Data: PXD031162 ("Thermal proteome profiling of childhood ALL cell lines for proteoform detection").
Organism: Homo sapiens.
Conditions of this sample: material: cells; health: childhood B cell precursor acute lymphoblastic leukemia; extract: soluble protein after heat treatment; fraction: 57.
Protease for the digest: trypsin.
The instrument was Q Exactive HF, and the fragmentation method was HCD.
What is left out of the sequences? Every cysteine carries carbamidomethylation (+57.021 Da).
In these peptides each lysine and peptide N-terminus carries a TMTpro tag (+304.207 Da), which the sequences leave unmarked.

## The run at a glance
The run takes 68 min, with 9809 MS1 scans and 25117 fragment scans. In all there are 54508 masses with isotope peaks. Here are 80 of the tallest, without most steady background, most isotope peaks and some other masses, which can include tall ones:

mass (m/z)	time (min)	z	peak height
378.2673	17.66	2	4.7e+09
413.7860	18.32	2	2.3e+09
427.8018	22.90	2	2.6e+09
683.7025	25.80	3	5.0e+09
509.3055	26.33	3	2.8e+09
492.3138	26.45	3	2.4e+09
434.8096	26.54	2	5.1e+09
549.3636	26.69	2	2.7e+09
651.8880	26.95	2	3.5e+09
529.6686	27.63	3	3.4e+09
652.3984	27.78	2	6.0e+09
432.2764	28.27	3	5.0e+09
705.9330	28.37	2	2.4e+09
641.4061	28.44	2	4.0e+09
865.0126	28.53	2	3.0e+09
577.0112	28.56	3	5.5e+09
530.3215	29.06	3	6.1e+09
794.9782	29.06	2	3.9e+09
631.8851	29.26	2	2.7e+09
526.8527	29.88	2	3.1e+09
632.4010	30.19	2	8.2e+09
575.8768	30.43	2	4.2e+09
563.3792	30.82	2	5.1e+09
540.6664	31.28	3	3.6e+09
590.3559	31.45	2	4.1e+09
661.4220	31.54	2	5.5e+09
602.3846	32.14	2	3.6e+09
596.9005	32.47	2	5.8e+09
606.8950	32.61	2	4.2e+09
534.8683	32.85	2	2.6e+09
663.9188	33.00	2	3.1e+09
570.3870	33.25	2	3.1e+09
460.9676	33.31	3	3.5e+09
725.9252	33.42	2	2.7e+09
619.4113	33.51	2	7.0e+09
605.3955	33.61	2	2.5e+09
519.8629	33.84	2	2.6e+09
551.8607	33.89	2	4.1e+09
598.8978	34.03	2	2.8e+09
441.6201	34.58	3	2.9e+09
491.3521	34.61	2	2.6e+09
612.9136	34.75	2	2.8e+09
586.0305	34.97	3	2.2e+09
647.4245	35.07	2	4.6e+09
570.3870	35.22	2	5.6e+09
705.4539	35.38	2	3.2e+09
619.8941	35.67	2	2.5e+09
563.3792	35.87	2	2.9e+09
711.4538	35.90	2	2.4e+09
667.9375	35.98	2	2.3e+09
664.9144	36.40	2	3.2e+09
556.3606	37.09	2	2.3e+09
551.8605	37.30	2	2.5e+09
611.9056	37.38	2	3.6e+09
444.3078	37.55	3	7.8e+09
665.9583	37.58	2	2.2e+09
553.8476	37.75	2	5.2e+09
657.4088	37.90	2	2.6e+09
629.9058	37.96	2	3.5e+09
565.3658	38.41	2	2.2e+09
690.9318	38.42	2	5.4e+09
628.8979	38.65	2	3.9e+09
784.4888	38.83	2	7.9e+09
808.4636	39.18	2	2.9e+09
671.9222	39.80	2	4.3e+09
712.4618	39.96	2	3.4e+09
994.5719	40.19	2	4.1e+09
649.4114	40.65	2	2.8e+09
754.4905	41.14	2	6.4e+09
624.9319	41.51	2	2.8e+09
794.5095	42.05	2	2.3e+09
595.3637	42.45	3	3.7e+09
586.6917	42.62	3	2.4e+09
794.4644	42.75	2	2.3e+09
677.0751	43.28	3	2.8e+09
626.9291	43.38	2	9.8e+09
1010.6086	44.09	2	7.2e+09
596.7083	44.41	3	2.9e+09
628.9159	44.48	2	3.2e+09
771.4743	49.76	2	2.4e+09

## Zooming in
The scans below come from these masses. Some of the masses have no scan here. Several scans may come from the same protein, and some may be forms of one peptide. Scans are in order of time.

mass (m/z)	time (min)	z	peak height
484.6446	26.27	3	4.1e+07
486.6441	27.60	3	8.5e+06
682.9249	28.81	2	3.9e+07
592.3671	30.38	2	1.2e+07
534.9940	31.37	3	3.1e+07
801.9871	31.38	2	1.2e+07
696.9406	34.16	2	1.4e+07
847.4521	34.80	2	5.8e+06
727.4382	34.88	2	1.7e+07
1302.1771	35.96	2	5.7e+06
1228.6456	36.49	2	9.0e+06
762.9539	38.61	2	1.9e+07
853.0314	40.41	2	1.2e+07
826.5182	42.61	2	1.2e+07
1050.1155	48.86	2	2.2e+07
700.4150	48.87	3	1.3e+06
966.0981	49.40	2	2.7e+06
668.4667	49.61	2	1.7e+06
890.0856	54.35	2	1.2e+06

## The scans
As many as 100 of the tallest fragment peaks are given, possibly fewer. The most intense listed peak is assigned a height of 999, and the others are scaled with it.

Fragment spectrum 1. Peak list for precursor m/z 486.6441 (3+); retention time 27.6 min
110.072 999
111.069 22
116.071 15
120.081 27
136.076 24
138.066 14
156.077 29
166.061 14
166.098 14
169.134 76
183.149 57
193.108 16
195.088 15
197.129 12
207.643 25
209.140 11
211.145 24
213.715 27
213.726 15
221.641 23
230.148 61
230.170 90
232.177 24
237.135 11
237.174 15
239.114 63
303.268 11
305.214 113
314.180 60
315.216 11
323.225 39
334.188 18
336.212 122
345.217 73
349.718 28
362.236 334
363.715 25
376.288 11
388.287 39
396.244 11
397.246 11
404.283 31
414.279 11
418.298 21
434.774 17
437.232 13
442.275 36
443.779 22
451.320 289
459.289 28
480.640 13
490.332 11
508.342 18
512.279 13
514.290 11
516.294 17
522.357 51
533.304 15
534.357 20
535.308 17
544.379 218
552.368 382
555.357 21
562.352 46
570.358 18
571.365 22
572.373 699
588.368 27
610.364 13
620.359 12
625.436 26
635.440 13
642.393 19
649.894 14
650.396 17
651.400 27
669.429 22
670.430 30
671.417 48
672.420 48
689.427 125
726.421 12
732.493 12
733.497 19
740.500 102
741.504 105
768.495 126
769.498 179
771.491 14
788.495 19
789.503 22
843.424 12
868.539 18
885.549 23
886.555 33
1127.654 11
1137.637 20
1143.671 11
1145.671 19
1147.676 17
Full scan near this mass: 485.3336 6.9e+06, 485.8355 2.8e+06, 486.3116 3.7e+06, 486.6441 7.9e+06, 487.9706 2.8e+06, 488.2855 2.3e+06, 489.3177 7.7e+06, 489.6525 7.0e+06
Best candidate: GPLPVHTK at M+1
Assignment confidence: secure, 99%
Fragment matches: [(110.072, "immonium H"), (169.134, "internal PV-CO"), (183.149, "internal PL-CO"), (197.129, "internal PV"), (209.140, "internal VH-CO"), (211.145, "internal PL"), (237.135, "internal VH"), (239.114, "internal HT"), (305.214, "whole tag"), (334.188, "internal PVH"), (336.212, "y_3-H2O^2+"), (345.217, "y_3^2+"), (362.236, "b_1"), (451.320, "y_1"), (459.289, "b_2"), (534.357, "y_2-H2O"), (544.379, "a_3"), (552.368, "y_2"), (572.373, "b_3"), (669.429, "b_4"), (670.430, "b_4 iso1"), (671.417, "y_3-H2O"), (672.420, "y_3-H2O iso1"), (689.427, "y_3"), (740.500, "a_5"), (741.504, "a_5 iso1"), (768.495, "b_5"), (769.498, "b_5 iso1"), (788.495, "y_4"), (789.503, "y_4 iso1"), (885.549, "y_5"), (886.555, "y_5 iso1")]

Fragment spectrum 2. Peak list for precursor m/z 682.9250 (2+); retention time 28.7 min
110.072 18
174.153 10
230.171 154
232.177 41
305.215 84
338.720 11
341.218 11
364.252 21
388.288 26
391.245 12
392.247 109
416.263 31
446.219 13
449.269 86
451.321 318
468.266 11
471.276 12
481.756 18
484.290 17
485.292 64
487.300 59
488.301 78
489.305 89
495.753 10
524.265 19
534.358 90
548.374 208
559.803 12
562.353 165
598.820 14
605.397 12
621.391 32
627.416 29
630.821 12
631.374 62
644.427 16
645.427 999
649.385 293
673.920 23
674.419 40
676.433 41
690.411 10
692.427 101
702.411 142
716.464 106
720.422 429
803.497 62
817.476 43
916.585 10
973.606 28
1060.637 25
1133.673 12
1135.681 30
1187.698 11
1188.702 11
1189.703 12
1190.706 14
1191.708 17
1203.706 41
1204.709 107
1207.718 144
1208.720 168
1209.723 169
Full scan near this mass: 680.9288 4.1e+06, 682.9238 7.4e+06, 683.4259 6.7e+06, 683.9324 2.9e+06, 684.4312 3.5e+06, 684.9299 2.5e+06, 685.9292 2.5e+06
Best candidate: SGLSAPPK
Assignment confidence: secure, 99%
Fragment matches: [(305.215, "whole tag"), (364.252, "a_1"), (392.247, "b_1"), (449.269, "b_2"), (451.321, "y_1"), (487.300, "y_7^2+"), (534.358, "a_3"), (548.374, "y_2"), (562.353, "b_3"), (621.391, "a_4"), (627.416, "y_3-H2O"), (631.374, "b_4-H2O"), (645.427, "y_3"), (649.385, "b_4"), (673.920, "precursor-H2O^2+"), (692.427, "a_5"), (702.411, "b_5-H2O"), (716.464, "y_4"), (720.422, "b_5"), (803.497, "y_5"), (817.476, "b_6"), (916.585, "y_6"), (973.606, "y_7")]

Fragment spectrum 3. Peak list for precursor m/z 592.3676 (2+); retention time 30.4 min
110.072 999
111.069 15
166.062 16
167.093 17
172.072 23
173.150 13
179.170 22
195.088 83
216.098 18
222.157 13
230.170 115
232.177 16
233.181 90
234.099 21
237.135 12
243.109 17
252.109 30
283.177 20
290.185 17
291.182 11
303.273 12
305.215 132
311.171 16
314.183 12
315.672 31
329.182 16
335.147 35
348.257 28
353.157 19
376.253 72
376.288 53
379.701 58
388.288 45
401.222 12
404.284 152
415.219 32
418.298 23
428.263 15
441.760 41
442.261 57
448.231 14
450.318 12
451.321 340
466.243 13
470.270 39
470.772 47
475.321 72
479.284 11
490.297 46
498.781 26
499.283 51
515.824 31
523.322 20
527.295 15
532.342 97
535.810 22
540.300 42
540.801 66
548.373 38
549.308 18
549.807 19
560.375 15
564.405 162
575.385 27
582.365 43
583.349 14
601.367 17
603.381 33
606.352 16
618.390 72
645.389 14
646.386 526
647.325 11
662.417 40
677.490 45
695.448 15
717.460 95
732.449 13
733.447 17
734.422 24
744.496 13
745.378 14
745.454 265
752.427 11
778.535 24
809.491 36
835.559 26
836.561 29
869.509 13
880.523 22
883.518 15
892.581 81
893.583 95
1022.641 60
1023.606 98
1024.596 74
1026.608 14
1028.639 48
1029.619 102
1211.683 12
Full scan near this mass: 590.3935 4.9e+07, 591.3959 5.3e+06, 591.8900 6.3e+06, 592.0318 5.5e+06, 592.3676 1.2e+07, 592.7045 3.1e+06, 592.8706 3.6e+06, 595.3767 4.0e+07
Best candidate: unknown

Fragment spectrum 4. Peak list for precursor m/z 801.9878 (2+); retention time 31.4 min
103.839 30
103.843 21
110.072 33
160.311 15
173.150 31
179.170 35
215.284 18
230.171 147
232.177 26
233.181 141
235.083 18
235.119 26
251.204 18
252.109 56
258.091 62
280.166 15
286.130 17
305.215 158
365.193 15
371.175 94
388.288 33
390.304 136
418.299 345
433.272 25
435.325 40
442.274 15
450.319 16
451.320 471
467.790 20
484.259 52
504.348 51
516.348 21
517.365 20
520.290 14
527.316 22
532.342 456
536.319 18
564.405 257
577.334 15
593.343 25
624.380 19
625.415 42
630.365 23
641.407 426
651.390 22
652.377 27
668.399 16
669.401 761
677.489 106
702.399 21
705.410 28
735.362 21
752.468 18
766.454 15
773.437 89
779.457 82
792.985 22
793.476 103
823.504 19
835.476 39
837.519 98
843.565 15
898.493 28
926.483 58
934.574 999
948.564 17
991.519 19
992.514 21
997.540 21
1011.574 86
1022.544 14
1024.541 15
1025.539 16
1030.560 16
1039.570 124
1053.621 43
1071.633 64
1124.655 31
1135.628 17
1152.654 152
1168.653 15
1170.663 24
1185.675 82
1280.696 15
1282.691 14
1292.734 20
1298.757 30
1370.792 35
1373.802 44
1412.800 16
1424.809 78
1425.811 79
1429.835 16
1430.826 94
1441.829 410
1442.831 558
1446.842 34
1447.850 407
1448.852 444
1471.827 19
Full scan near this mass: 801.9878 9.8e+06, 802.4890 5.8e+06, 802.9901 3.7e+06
Best candidate: LNHPCIIK
Assignment confidence: secure, 99%
Fragment matches: [(110.072, "immonium H"), (235.119, "internal HP"), (252.109, "internal NH"), (258.091, "internal PC"), (305.215, "whole tag"), (371.175, "internal PCI"), (390.304, "a_1"), (418.299, "b_1"), (451.320, "y_1"), (467.790, "y_5^2+"), (484.259, "internal PCII"), (504.348, "a_2"), (520.290, "b_6^2+"), (532.342, "b_2"), (536.319, "y_6^2+"), (564.405, "y_2"), (593.343, "y_7^2+"), (641.407, "a_3"), (651.390, "b_3-H2O"), (652.377, "b_3-NH3"), (669.401, "b_3"), (677.489, "y_3"), (766.454, "b_4"), (792.985, "precursor-H2O^2+"), (793.476, "precursor-NH3^2+"), (837.519, "y_4"), (898.493, "a_5"), (926.483, "b_5"), (934.574, "y_5"), (1011.574, "a_6"), (1022.544, "b_6-NH3"), (1039.570, "b_6"), (1071.633, "y_6"), (1124.655, "a_7"), (1135.628, "b_7-NH3"), (1152.654, "b_7"), (1168.653, "y_7-NH3"), (1185.675, "y_7")]

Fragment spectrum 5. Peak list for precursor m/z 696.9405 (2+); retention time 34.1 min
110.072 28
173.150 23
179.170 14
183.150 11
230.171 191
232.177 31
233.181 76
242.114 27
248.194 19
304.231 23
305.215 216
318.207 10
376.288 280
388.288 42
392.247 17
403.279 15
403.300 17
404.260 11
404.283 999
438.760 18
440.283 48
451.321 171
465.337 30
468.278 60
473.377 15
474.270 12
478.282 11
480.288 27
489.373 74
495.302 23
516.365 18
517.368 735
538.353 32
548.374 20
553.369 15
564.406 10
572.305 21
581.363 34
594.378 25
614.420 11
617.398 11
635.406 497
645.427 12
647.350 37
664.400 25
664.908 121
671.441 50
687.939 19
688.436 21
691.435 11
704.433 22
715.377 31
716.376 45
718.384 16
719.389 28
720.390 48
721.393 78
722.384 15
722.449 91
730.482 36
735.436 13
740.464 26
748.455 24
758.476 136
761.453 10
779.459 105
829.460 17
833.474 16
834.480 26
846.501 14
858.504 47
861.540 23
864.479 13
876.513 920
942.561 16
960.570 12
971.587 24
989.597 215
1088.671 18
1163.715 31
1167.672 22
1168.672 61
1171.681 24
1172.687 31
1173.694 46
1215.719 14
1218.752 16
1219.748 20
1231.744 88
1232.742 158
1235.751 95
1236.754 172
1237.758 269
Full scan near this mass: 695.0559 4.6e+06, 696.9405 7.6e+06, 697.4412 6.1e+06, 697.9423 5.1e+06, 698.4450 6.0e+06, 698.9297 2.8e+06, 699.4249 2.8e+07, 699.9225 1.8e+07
Best candidate: VLPGSPSK
Assignment confidence: secure, 99%
Fragment matches: [(242.114, "internal PGS"), (305.215, "whole tag"), (376.288, "a_1"), (404.283, "b_1"), (438.760, "y_6^2+"), (451.321, "y_1"), (489.373, "a_2"), (495.302, "y_7^2+"), (517.368, "b_2"), (538.353, "y_2"), (614.420, "b_3"), (617.398, "y_3-H2O"), (635.406, "y_3"), (671.441, "b_4"), (687.939, "precursor-H2O^2+"), (688.436, "precursor-H2O^2+ iso1"), (704.433, "y_4-H2O"), (730.482, "a_5"), (740.464, "b_5-H2O"), (758.476, "b_5"), (761.453, "y_5-H2O"), (779.459, "y_5"), (858.504, "y_6-H2O"), (876.513, "y_6"), (942.561, "b_7"), (971.587, "y_7-H2O"), (989.597, "y_7")]

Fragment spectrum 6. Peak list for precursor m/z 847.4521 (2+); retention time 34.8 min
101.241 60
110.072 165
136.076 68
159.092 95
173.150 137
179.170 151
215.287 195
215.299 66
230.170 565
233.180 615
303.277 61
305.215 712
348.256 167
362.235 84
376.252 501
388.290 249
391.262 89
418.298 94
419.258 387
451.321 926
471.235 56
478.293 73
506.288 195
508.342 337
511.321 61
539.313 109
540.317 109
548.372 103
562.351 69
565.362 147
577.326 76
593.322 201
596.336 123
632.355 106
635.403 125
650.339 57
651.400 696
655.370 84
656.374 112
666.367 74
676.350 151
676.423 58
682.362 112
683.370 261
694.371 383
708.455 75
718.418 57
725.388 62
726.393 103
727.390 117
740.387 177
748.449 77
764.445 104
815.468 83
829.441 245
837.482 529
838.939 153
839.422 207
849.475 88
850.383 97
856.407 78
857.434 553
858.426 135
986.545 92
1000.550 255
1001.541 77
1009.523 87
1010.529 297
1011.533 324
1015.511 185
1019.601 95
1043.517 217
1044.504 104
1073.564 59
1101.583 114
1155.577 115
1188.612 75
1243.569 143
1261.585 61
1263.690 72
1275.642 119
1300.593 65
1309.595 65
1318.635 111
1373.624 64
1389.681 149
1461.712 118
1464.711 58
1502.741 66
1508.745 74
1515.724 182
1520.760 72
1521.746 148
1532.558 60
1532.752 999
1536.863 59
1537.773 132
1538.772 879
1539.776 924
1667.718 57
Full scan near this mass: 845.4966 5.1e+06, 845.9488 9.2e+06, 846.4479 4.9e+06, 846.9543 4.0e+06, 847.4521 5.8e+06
Best candidate: NSSTYWE[Methyl]GK
Assignment confidence: probable, 90%
Fragment matches: [(136.076, "immonium Y"), (159.092, "immonium W"), (305.215, "whole tag"), (391.262, "a_1"), (419.258, "b_1"), (451.321, "y_1"), (478.293, "a_2"), (506.288, "b_2"), (508.342, "y_2"), (593.322, "b_3"), (651.400, "y_3"), (676.350, "b_4-H2O"), (694.371, "b_4"), (829.441, "a_5"), (837.482, "y_4"), (838.939, "precursor-NH3^2+"), (839.422, "b_5-H2O"), (857.434, "b_5"), (1000.550, "y_5"), (1015.511, "a_6"), (1043.517, "b_6"), (1101.583, "y_6"), (1188.612, "y_7"), (1275.642, "y_8")]

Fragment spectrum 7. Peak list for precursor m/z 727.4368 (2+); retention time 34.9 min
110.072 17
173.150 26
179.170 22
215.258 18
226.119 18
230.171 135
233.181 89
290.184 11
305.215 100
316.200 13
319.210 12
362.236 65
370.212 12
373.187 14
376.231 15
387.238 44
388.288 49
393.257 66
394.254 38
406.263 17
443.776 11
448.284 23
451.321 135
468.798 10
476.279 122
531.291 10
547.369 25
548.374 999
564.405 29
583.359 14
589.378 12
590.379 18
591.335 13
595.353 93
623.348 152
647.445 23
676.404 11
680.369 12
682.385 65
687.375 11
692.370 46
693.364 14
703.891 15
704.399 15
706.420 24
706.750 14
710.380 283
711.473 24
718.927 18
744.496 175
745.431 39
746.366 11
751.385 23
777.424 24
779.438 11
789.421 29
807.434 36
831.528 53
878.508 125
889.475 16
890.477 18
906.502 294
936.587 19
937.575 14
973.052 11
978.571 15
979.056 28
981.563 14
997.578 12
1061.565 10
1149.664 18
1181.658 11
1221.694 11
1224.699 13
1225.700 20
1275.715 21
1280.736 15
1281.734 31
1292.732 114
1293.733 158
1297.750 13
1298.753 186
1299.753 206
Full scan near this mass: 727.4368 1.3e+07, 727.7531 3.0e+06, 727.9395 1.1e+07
Best candidate: GNFSPVPK
Assignment confidence: secure, 99%
Fragment matches: [(305.215, "whole tag"), (362.236, "b_1"), (448.284, "a_2"), (451.321, "y_1"), (476.279, "b_2"), (548.374, "y_2"), (595.353, "a_3"), (623.348, "b_3"), (647.445, "y_3"), (682.385, "a_4"), (692.370, "b_4-H2O"), (710.380, "b_4"), (718.927, "precursor-NH3^2+"), (744.496, "y_4"), (779.438, "a_5"), (789.421, "b_5-H2O"), (807.434, "b_5"), (831.528, "y_5"), (878.508, "a_6"), (889.475, "b_6-NH3"), (906.502, "b_6")]

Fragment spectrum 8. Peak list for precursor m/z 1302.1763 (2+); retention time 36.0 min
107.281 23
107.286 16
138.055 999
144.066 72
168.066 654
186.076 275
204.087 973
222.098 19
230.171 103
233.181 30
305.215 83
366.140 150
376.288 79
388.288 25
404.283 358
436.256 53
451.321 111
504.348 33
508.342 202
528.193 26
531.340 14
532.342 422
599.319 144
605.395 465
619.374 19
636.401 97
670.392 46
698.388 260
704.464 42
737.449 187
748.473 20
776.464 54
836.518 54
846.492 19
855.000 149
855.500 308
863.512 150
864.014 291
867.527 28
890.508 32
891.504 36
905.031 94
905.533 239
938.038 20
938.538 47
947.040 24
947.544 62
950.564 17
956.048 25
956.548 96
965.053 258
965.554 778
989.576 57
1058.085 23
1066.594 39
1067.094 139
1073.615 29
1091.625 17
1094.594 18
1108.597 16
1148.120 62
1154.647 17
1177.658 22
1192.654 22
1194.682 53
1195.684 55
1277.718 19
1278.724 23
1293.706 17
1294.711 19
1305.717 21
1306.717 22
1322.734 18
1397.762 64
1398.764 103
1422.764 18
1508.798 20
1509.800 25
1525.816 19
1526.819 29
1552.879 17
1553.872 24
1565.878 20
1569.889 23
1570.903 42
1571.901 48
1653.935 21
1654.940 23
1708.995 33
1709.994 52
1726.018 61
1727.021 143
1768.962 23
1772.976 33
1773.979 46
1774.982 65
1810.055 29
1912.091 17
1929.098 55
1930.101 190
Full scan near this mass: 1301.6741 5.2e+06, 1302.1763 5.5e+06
Best candidate: VQPFNVTQGK, glycosylated (about 876 Da of glycan, composition uncertain), taking the precursor as the M+1 isotope peak
Assignment confidence: probable, 90%
Fragment matches: [(138.055, "HexNAc fragment"), (144.066, "HexNAc fragment"), (168.066, "HexNAc-2H2O"), (186.076, "HexNAc-H2O"), (204.087, "HexNAc"), (305.215, "whole tag"), (366.140, "HexHexNAc"), (376.288, "a_1"), (404.283, "b_1"), (451.321, "y_1"), (504.348, "a_2"), (508.342, "y_2"), (528.193, "Hex2HexNAc"), (532.342, "b_2"), (619.374, "y_3-NH3"), (636.401, "y_3"), (737.449, "y_4"), (748.473, "a_4"), (776.464, "b_4"), (836.518, "y_5"), (863.512, "Y0^2+"), (864.014, "Y0^2+ iso1"), (890.508, "b_5"), (891.504, "b_5 iso1"), (950.564, "y_6"), (965.053, "Y1^2+"), (989.576, "b_6"), (1066.594, "Y2^2+"), (1177.658, "y_8-NH3"), (1194.682, "y_8"), (1195.684, "y_8 iso1"), (1305.717, "y_9-NH3"), (1306.717, "y_9-NH3 iso1"), (1322.734, "y_9"), (1726.018, "Y0"), (1929.098, "Y1")]

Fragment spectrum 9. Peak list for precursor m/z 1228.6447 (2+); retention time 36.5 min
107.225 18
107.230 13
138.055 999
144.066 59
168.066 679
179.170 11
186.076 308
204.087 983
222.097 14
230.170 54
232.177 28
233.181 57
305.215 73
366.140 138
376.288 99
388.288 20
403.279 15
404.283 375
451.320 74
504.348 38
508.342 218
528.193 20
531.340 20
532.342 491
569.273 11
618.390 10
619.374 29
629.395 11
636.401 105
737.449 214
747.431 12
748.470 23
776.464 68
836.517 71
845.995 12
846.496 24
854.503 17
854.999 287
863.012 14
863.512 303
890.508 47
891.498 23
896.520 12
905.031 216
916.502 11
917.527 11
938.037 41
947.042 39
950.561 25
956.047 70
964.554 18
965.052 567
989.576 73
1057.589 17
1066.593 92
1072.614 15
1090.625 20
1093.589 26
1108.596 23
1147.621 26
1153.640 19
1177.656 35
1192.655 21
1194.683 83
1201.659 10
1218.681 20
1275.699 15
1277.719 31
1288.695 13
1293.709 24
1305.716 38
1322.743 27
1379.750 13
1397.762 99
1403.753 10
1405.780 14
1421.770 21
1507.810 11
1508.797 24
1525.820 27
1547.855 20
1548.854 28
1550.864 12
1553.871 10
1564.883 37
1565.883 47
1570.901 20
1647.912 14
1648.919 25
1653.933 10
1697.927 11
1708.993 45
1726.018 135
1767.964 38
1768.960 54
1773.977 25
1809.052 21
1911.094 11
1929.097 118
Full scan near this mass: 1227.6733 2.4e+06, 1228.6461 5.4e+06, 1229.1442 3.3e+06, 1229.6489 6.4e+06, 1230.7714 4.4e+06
Best candidate: VQPFN[Glycan:HexNAc2Hex2]VTQGK
Assignment confidence: probable, 90%
Fragment matches: [(138.055, "HexNAc fragment"), (144.066, "HexNAc fragment"), (168.066, "HexNAc-2H2O"), (186.076, "HexNAc-H2O"), (204.087, "HexNAc"), (305.215, "whole tag"), (366.140, "HexHexNAc"), (376.288, "a_1"), (404.283, "b_1"), (451.320, "y_1"), (504.348, "a_2"), (508.342, "y_2"), (528.193, "Hex2HexNAc"), (532.342, "b_2"), (618.390, "y_3-H2O"), (619.374, "y_3-NH3"), (629.395, "b_3"), (636.401, "y_3"), (737.449, "y_4"), (748.470, "a_4"), (776.464, "b_4"), (836.517, "y_5"), (863.512, "Y0^2+"), (890.508, "b_5"), (950.561, "y_6"), (965.052, "Y1^2+"), (989.576, "b_6"), (1066.593, "Y2^2+"), (1072.614, "b_7-H2O"), (1090.625, "b_7"), (1147.621, "Y3^2+"), (1177.656, "y_8-NH3"), (1194.683, "y_8"), (1201.659, "b_8-NH3"), (1218.681, "b_8"), (1275.699, "b_9"), (1305.716, "y_9-NH3"), (1322.743, "y_9"), (1726.018, "Y0"), (1929.097, "Y1")]

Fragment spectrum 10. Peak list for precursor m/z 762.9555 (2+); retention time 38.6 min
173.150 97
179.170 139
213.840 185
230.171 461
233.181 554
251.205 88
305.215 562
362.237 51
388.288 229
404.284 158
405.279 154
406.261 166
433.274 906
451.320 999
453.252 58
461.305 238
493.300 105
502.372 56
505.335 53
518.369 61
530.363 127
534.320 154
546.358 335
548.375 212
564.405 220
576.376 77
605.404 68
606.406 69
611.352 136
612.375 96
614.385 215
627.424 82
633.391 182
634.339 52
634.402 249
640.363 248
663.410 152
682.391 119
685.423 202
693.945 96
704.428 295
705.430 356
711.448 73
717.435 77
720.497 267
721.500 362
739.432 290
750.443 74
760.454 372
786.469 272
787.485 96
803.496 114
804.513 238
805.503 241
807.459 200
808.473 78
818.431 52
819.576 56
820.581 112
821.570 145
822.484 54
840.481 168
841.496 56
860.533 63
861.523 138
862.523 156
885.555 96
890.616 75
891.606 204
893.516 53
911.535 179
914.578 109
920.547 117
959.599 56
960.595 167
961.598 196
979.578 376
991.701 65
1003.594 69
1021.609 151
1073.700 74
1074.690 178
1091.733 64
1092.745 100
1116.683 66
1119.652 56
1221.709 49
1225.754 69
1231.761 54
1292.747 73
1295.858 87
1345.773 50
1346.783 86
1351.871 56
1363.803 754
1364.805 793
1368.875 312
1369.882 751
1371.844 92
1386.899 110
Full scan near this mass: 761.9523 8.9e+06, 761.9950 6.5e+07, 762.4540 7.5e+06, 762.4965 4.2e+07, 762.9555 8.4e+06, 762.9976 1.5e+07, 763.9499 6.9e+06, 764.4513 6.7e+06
Best candidate: TSFVTAYK
Assignment confidence: probable, 90%
Fragment matches: [(305.215, "whole tag"), (406.261, "b_1"), (451.320, "y_1"), (493.300, "b_2"), (612.375, "a_3"), (614.385, "y_2"), (640.363, "b_3"), (685.423, "y_3"), (739.432, "b_4"), (786.469, "y_4"), (840.481, "b_5")]

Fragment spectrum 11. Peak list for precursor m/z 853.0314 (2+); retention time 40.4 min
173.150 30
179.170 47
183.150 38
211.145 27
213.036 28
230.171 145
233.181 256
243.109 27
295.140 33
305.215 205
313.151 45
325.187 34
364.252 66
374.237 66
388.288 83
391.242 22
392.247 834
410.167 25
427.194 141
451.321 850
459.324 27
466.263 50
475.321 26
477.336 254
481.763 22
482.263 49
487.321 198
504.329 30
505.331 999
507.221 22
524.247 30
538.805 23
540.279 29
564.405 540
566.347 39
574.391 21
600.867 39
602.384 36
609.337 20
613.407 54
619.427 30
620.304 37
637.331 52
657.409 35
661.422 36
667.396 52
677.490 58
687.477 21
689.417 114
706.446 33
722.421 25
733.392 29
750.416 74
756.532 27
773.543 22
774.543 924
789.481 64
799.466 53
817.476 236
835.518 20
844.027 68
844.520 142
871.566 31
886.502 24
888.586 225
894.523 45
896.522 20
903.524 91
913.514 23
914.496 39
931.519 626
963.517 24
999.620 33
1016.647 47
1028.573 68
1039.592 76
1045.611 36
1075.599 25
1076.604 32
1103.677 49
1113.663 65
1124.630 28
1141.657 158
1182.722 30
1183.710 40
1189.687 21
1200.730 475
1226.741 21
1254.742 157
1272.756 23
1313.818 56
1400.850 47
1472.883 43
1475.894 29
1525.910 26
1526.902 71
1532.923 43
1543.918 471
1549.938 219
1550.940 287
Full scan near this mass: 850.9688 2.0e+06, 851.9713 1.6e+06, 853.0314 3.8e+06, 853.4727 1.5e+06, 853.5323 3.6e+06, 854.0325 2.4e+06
Best candidate: SLPSQNPILK
Assignment confidence: secure, 99%
Fragment matches: [(183.150, "internal LP-CO"), (211.145, "internal LP"), (243.109, "internal QN"), (295.140, "internal PSQ-H2O"), (305.215, "whole tag"), (313.151, "internal PSQ"), (325.187, "internal NPI"), (364.252, "a_1"), (392.247, "b_1"), (427.194, "internal PSQN"), (451.321, "y_1"), (477.336, "a_2"), (487.321, "b_2-H2O"), (505.331, "b_2"), (524.247, "internal PSQNP"), (564.405, "y_2"), (574.391, "a_3"), (600.867, "y_8^2+"), (602.384, "b_3"), (637.331, "internal PSQNPI"), (657.409, "y_9^2+"), (661.422, "a_4"), (677.490, "y_3"), (689.417, "b_4"), (756.532, "y_4-H2O"), (774.543, "y_4"), (789.481, "a_5"), (799.466, "b_5-H2O"), (817.476, "b_5"), (844.027, "precursor-H2O^2+"), (844.520, "precursor-NH3^2+"), (871.566, "y_5-NH3"), (888.586, "y_5"), (903.524, "a_6"), (913.514, "b_6-H2O"), (914.496, "b_6-NH3"), (931.519, "b_6"), (999.620, "y_6-NH3"), (1016.647, "y_6"), (1028.573, "b_7"), (1103.677, "y_7"), (1113.663, "a_8"), (1124.630, "b_8-NH3"), (1141.657, "b_8"), (1182.722, "y_8-H2O"), (1183.710, "y_8-NH3"), (1200.730, "y_8"), (1226.741, "a_9"), (1254.742, "b_9"), (1313.818, "y_9")]

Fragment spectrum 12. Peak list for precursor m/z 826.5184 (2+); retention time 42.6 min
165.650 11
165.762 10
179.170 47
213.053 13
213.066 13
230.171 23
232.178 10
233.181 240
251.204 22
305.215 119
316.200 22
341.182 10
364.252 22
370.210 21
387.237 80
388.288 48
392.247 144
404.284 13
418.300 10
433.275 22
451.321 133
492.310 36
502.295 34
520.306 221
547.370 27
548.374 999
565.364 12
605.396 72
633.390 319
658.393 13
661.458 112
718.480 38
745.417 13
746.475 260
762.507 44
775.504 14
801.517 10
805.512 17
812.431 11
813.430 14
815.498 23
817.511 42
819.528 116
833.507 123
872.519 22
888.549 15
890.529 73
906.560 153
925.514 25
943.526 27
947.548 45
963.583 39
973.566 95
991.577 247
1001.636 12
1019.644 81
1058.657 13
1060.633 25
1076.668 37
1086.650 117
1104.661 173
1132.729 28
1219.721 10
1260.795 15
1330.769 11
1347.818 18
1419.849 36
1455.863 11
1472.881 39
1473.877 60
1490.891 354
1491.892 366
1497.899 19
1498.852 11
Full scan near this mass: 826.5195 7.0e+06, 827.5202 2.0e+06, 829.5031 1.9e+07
Best candidate: SQLLSGTLPK
Assignment confidence: probable, 95%
Fragment matches: [(305.215, "whole tag"), (364.252, "a_1"), (392.247, "b_1"), (451.321, "y_1"), (492.310, "a_2"), (502.295, "b_2-H2O"), (520.306, "b_2"), (548.374, "y_2"), (605.396, "a_3"), (633.390, "b_3"), (661.458, "y_3"), (718.480, "a_4"), (746.475, "b_4"), (762.507, "y_4"), (801.517, "y_5-H2O"), (805.512, "a_5"), (815.498, "b_5-H2O"), (817.511, "precursor-H2O^2+"), (819.528, "y_5"), (833.507, "b_5"), (872.519, "b_6-H2O"), (888.549, "y_6-H2O"), (890.529, "b_6"), (906.560, "y_6"), (963.583, "a_7"), (973.566, "b_7-H2O"), (991.577, "b_7"), (1001.636, "y_7-H2O"), (1019.644, "y_7"), (1076.668, "a_8"), (1086.650, "b_8-H2O"), (1104.661, "b_8"), (1132.729, "y_8"), (1260.795, "y_9")]

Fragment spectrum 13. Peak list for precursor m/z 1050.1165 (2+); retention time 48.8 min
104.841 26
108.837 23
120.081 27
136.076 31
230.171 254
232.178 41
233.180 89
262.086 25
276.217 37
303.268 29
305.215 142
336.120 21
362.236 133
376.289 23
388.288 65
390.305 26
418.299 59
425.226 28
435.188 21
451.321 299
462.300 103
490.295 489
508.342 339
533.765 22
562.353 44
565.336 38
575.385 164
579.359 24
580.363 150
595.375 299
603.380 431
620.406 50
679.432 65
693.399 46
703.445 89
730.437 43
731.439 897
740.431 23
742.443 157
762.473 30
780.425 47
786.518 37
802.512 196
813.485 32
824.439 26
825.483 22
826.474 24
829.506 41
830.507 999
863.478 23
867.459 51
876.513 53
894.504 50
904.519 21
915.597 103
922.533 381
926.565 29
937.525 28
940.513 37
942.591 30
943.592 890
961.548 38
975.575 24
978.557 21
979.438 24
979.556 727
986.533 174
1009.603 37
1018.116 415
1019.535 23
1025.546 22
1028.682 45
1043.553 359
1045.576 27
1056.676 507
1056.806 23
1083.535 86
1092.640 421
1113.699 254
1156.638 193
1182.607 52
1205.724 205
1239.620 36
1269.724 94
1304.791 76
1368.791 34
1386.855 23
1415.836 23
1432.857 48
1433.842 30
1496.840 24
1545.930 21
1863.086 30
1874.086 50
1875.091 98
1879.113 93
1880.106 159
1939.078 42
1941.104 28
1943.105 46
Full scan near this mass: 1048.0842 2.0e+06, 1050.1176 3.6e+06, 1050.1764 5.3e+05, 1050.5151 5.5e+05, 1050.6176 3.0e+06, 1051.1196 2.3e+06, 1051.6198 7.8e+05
Best candidate: GQIQVILGPM[Oxidation]FSGK
Assignment confidence: secure, 99%
Fragment matches: [(120.081, "immonium F"), (305.215, "whole tag"), (362.236, "b_1"), (451.321, "y_1"), (462.300, "a_2"), (490.295, "b_2"), (508.342, "y_2"), (575.385, "a_3"), (595.375, "y_3"), (603.380, "b_3"), (703.445, "a_4"), (731.439, "b_4"), (742.443, "y_4"), (802.512, "a_5"), (813.485, "b_5-NH3"), (825.483, "y_5-CH4SO"), (830.507, "b_5"), (915.597, "a_6"), (922.533, "y_6-CH4SO"), (926.565, "b_6-NH3"), (943.592, "b_6"), (979.556, "y_7-CH4SO"), (986.533, "y_6"), (1018.116, "precursor-CH4SO^2+"), (1025.546, "y_7-H2O"), (1028.682, "a_7"), (1043.553, "y_7"), (1056.676, "b_7"), (1092.640, "y_8-CH4SO"), (1113.699, "b_8"), (1156.638, "y_8"), (1205.724, "y_9-CH4SO"), (1269.724, "y_9"), (1304.791, "y_10-CH4SO"), (1368.791, "y_10"), (1432.857, "y_11-CH4SO"), (1496.840, "y_11"), (1545.930, "y_12-CH4SO")]

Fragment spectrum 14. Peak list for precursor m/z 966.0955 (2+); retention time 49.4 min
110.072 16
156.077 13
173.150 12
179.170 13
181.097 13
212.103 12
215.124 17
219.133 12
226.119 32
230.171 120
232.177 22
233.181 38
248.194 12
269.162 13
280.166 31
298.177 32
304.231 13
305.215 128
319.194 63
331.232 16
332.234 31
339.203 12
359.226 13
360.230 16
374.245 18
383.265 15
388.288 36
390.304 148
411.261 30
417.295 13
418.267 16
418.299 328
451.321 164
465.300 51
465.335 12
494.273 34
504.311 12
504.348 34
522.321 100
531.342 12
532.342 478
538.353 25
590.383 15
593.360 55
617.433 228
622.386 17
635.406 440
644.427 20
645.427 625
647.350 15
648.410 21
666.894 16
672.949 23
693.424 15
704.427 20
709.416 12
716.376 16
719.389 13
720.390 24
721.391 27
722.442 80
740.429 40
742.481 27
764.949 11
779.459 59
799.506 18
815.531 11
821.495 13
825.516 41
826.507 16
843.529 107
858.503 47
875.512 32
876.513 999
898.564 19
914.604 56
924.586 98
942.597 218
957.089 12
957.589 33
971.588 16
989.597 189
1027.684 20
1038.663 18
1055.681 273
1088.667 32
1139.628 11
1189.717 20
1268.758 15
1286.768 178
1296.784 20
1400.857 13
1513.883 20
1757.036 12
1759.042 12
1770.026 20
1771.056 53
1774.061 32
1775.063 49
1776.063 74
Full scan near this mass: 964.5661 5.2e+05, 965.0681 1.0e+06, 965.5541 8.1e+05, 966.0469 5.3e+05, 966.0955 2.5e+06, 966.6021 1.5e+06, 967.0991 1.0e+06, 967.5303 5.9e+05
Relative to scan 5, this peptide measures about 538.31 Da heavier. The peaks in common include that scan's y_1, y_2, y_3, y_5, y_6 and y_7. Moved by the same mass: scan 5's b_1 to 942.597 (b_6 here), b_2 to 1055.681 (b_7 here), b_5 to 1296.784 (b_10 here).
Best candidate: INLPTVLPGSPSK
Assignment confidence: secure, 99%
Fragment matches: [(280.166, "internal PTV-H2O"), (298.177, "internal PTV"), (305.215, "whole tag"), (390.304, "a_1"), (411.261, "internal LPTV"), (418.299, "b_1"), (451.321, "y_1"), (504.348, "a_2"), (532.342, "b_2"), (538.353, "y_2"), (617.433, "a_3"), (635.406, "y_3"), (645.427, "b_3"), (704.427, "y_4-H2O"), (722.442, "y_4"), (742.481, "b_4"), (779.459, "y_5"), (815.531, "a_5"), (825.516, "b_5-H2O"), (826.507, "b_5-NH3"), (843.529, "b_5"), (858.503, "y_6-H2O"), (876.513, "y_6"), (914.604, "a_6"), (924.586, "b_6-H2O"), (942.597, "b_6"), (957.089, "precursor-H2O^2+"), (957.589, "precursor-NH3^2+"), (971.588, "y_7-H2O"), (989.597, "y_7"), (1027.684, "a_7"), (1038.663, "b_7-NH3"), (1055.681, "b_7"), (1088.667, "y_8"), (1189.717, "y_9"), (1268.758, "y_10-H2O"), (1286.768, "y_10"), (1296.784, "b_10"), (1513.883, "y_12")]

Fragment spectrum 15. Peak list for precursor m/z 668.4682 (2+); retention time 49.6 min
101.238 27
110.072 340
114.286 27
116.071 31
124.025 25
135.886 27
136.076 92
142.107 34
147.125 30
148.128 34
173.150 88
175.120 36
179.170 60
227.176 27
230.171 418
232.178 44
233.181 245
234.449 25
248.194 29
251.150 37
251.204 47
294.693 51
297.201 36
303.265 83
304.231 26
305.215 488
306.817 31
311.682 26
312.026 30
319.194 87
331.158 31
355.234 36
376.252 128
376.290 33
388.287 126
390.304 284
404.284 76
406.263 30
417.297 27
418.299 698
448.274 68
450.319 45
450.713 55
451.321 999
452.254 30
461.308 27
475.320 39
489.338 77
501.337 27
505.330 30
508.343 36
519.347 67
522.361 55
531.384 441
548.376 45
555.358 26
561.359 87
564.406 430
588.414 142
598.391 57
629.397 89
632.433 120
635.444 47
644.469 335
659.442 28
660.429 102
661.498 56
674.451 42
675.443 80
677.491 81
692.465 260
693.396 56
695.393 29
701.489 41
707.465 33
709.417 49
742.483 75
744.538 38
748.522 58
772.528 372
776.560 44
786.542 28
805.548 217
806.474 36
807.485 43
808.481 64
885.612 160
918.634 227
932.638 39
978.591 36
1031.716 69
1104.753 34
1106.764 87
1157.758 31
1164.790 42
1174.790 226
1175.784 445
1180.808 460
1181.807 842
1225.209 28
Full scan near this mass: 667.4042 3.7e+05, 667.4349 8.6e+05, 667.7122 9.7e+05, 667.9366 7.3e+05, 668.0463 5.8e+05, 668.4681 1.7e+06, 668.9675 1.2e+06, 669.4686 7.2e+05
Best candidate: VALALLK
Assignment confidence: favoured, 65%
Not ruled out: VALAILK (outside chance, 30%)
Fragment matches under the best match: [(305.215, "whole tag"), (376.290, "a_1"), (404.284, "b_1"), (451.321, "y_1"), (475.320, "b_2"), (564.406, "y_2"), (659.442, "b_4"), (677.491, "y_3"), (744.538, "a_5"), (748.522, "y_4"), (772.528, "b_5"), (885.612, "b_6")]

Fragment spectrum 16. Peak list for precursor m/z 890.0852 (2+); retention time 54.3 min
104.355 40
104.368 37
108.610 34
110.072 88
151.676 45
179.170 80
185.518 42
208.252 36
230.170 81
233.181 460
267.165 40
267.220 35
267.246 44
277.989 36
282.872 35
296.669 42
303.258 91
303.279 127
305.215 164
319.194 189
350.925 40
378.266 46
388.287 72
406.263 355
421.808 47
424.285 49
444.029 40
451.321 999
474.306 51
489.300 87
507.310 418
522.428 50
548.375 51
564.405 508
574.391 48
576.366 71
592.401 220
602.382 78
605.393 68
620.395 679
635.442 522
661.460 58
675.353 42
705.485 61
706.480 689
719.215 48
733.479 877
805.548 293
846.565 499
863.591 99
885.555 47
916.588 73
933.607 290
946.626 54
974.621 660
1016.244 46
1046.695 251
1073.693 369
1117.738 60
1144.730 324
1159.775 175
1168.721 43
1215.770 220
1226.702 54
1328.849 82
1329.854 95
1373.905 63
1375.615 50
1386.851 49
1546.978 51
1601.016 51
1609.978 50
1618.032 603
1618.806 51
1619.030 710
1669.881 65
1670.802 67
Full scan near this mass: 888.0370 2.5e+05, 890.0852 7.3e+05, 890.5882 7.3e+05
Best candidate: TTILLQVAALK
Assignment confidence: secure, 99%
Fragment matches: [(305.215, "whole tag"), (378.266, "a_1"), (406.263, "b_1"), (451.321, "y_1"), (489.300, "b_2-H2O"), (507.310, "b_2"), (564.405, "y_2"), (592.401, "a_3"), (602.382, "b_3-H2O"), (620.395, "b_3"), (635.442, "y_3"), (705.485, "a_4"), (706.480, "y_4"), (733.479, "b_4"), (805.548, "y_5"), (846.565, "b_5"), (916.588, "y_6-NH3"), (933.607, "y_6"), (946.626, "a_6"), (974.621, "b_6"), (1046.695, "y_7"), (1073.693, "b_7"), (1144.730, "b_8"), (1159.775, "y_8"), (1215.770, "b_9"), (1328.849, "b_10"), (1329.854, "b_10 iso1"), (1373.905, "y_10")]

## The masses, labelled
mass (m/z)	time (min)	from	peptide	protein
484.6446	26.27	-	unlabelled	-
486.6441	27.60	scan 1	GPLPVHTK at M+1	NDUFV3
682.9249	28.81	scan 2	SGLSAPPK	NDUFV3
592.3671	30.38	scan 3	unlabelled	-
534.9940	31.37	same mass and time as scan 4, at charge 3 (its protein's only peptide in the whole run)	LNHPCIIK	CHEK2 (rests on one peptide)
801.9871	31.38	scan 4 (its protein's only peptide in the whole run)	LNHPCIIK	CHEK2 (rests on one peptide)
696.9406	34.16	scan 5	VLPGSPSK	TK1
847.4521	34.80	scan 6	NSSTYWE[Methyl]GK	TARS1
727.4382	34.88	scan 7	GNFSPVPK	RABGAP1L
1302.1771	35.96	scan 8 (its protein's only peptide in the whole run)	VQPFNVTQGK, glycosylated (about 876 Da of glycan, composition uncertain), taking the precursor as the M+1 isotope peak	LAMP2 (rests on one peptide)
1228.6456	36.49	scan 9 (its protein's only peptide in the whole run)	VQPFN[Glycan:HexNAc2Hex2]VTQGK	LAMP2 (rests on one peptide)
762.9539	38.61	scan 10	TSFVTAYK	DOCK2
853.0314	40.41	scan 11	SLPSQNPILK	SRRT
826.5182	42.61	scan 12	SQLLSGTLPK	DOCK2 (or a close relative)
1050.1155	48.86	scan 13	GQIQVILGPM[Oxidation]FSGK	TK1
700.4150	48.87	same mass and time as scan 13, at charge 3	GQIQVILGPM[Oxidation]FSGK	TK1
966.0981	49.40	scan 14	INLPTVLPGSPSK	TK1
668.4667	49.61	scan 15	VALALLK (I or L uncertain)	RABGAP1L (or a close relative)
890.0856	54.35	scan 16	TTILLQVAALK	DOCK2

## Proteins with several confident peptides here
- Scans 1 and 2: 2 peptides of Isoform 2 of NADH dehydrogenase [ubiquinone] flavoprotein 3, mitochondrial (NDUFV3, P56181-2). These scans cover residues 289-304 of its 473 residues.
- Scans 5, 13 and 14: 3 peptides of Thymidine kinase, cytosolic (TK1, P04183). These scans cover residues 4-16 and 19-32 of its 234 residues.
- Scans 7 and 15: 2 peptides of Rab GTPase-activating protein 1-like (RABGAP1L, Q5R372). These scans cover residues 289-296 and 731-737 of its 815 residues. 1 of the peptides could also come from a close relative.
- Scans 10, 12 and 16: 3 peptides of Dedicator of cytokinesis protein 2 (DOCK2, Q92608). These scans cover residues 129-138, 787-797 and 1467-1474 of its 1830 residues. 1 of the peptides could also come from a close relative.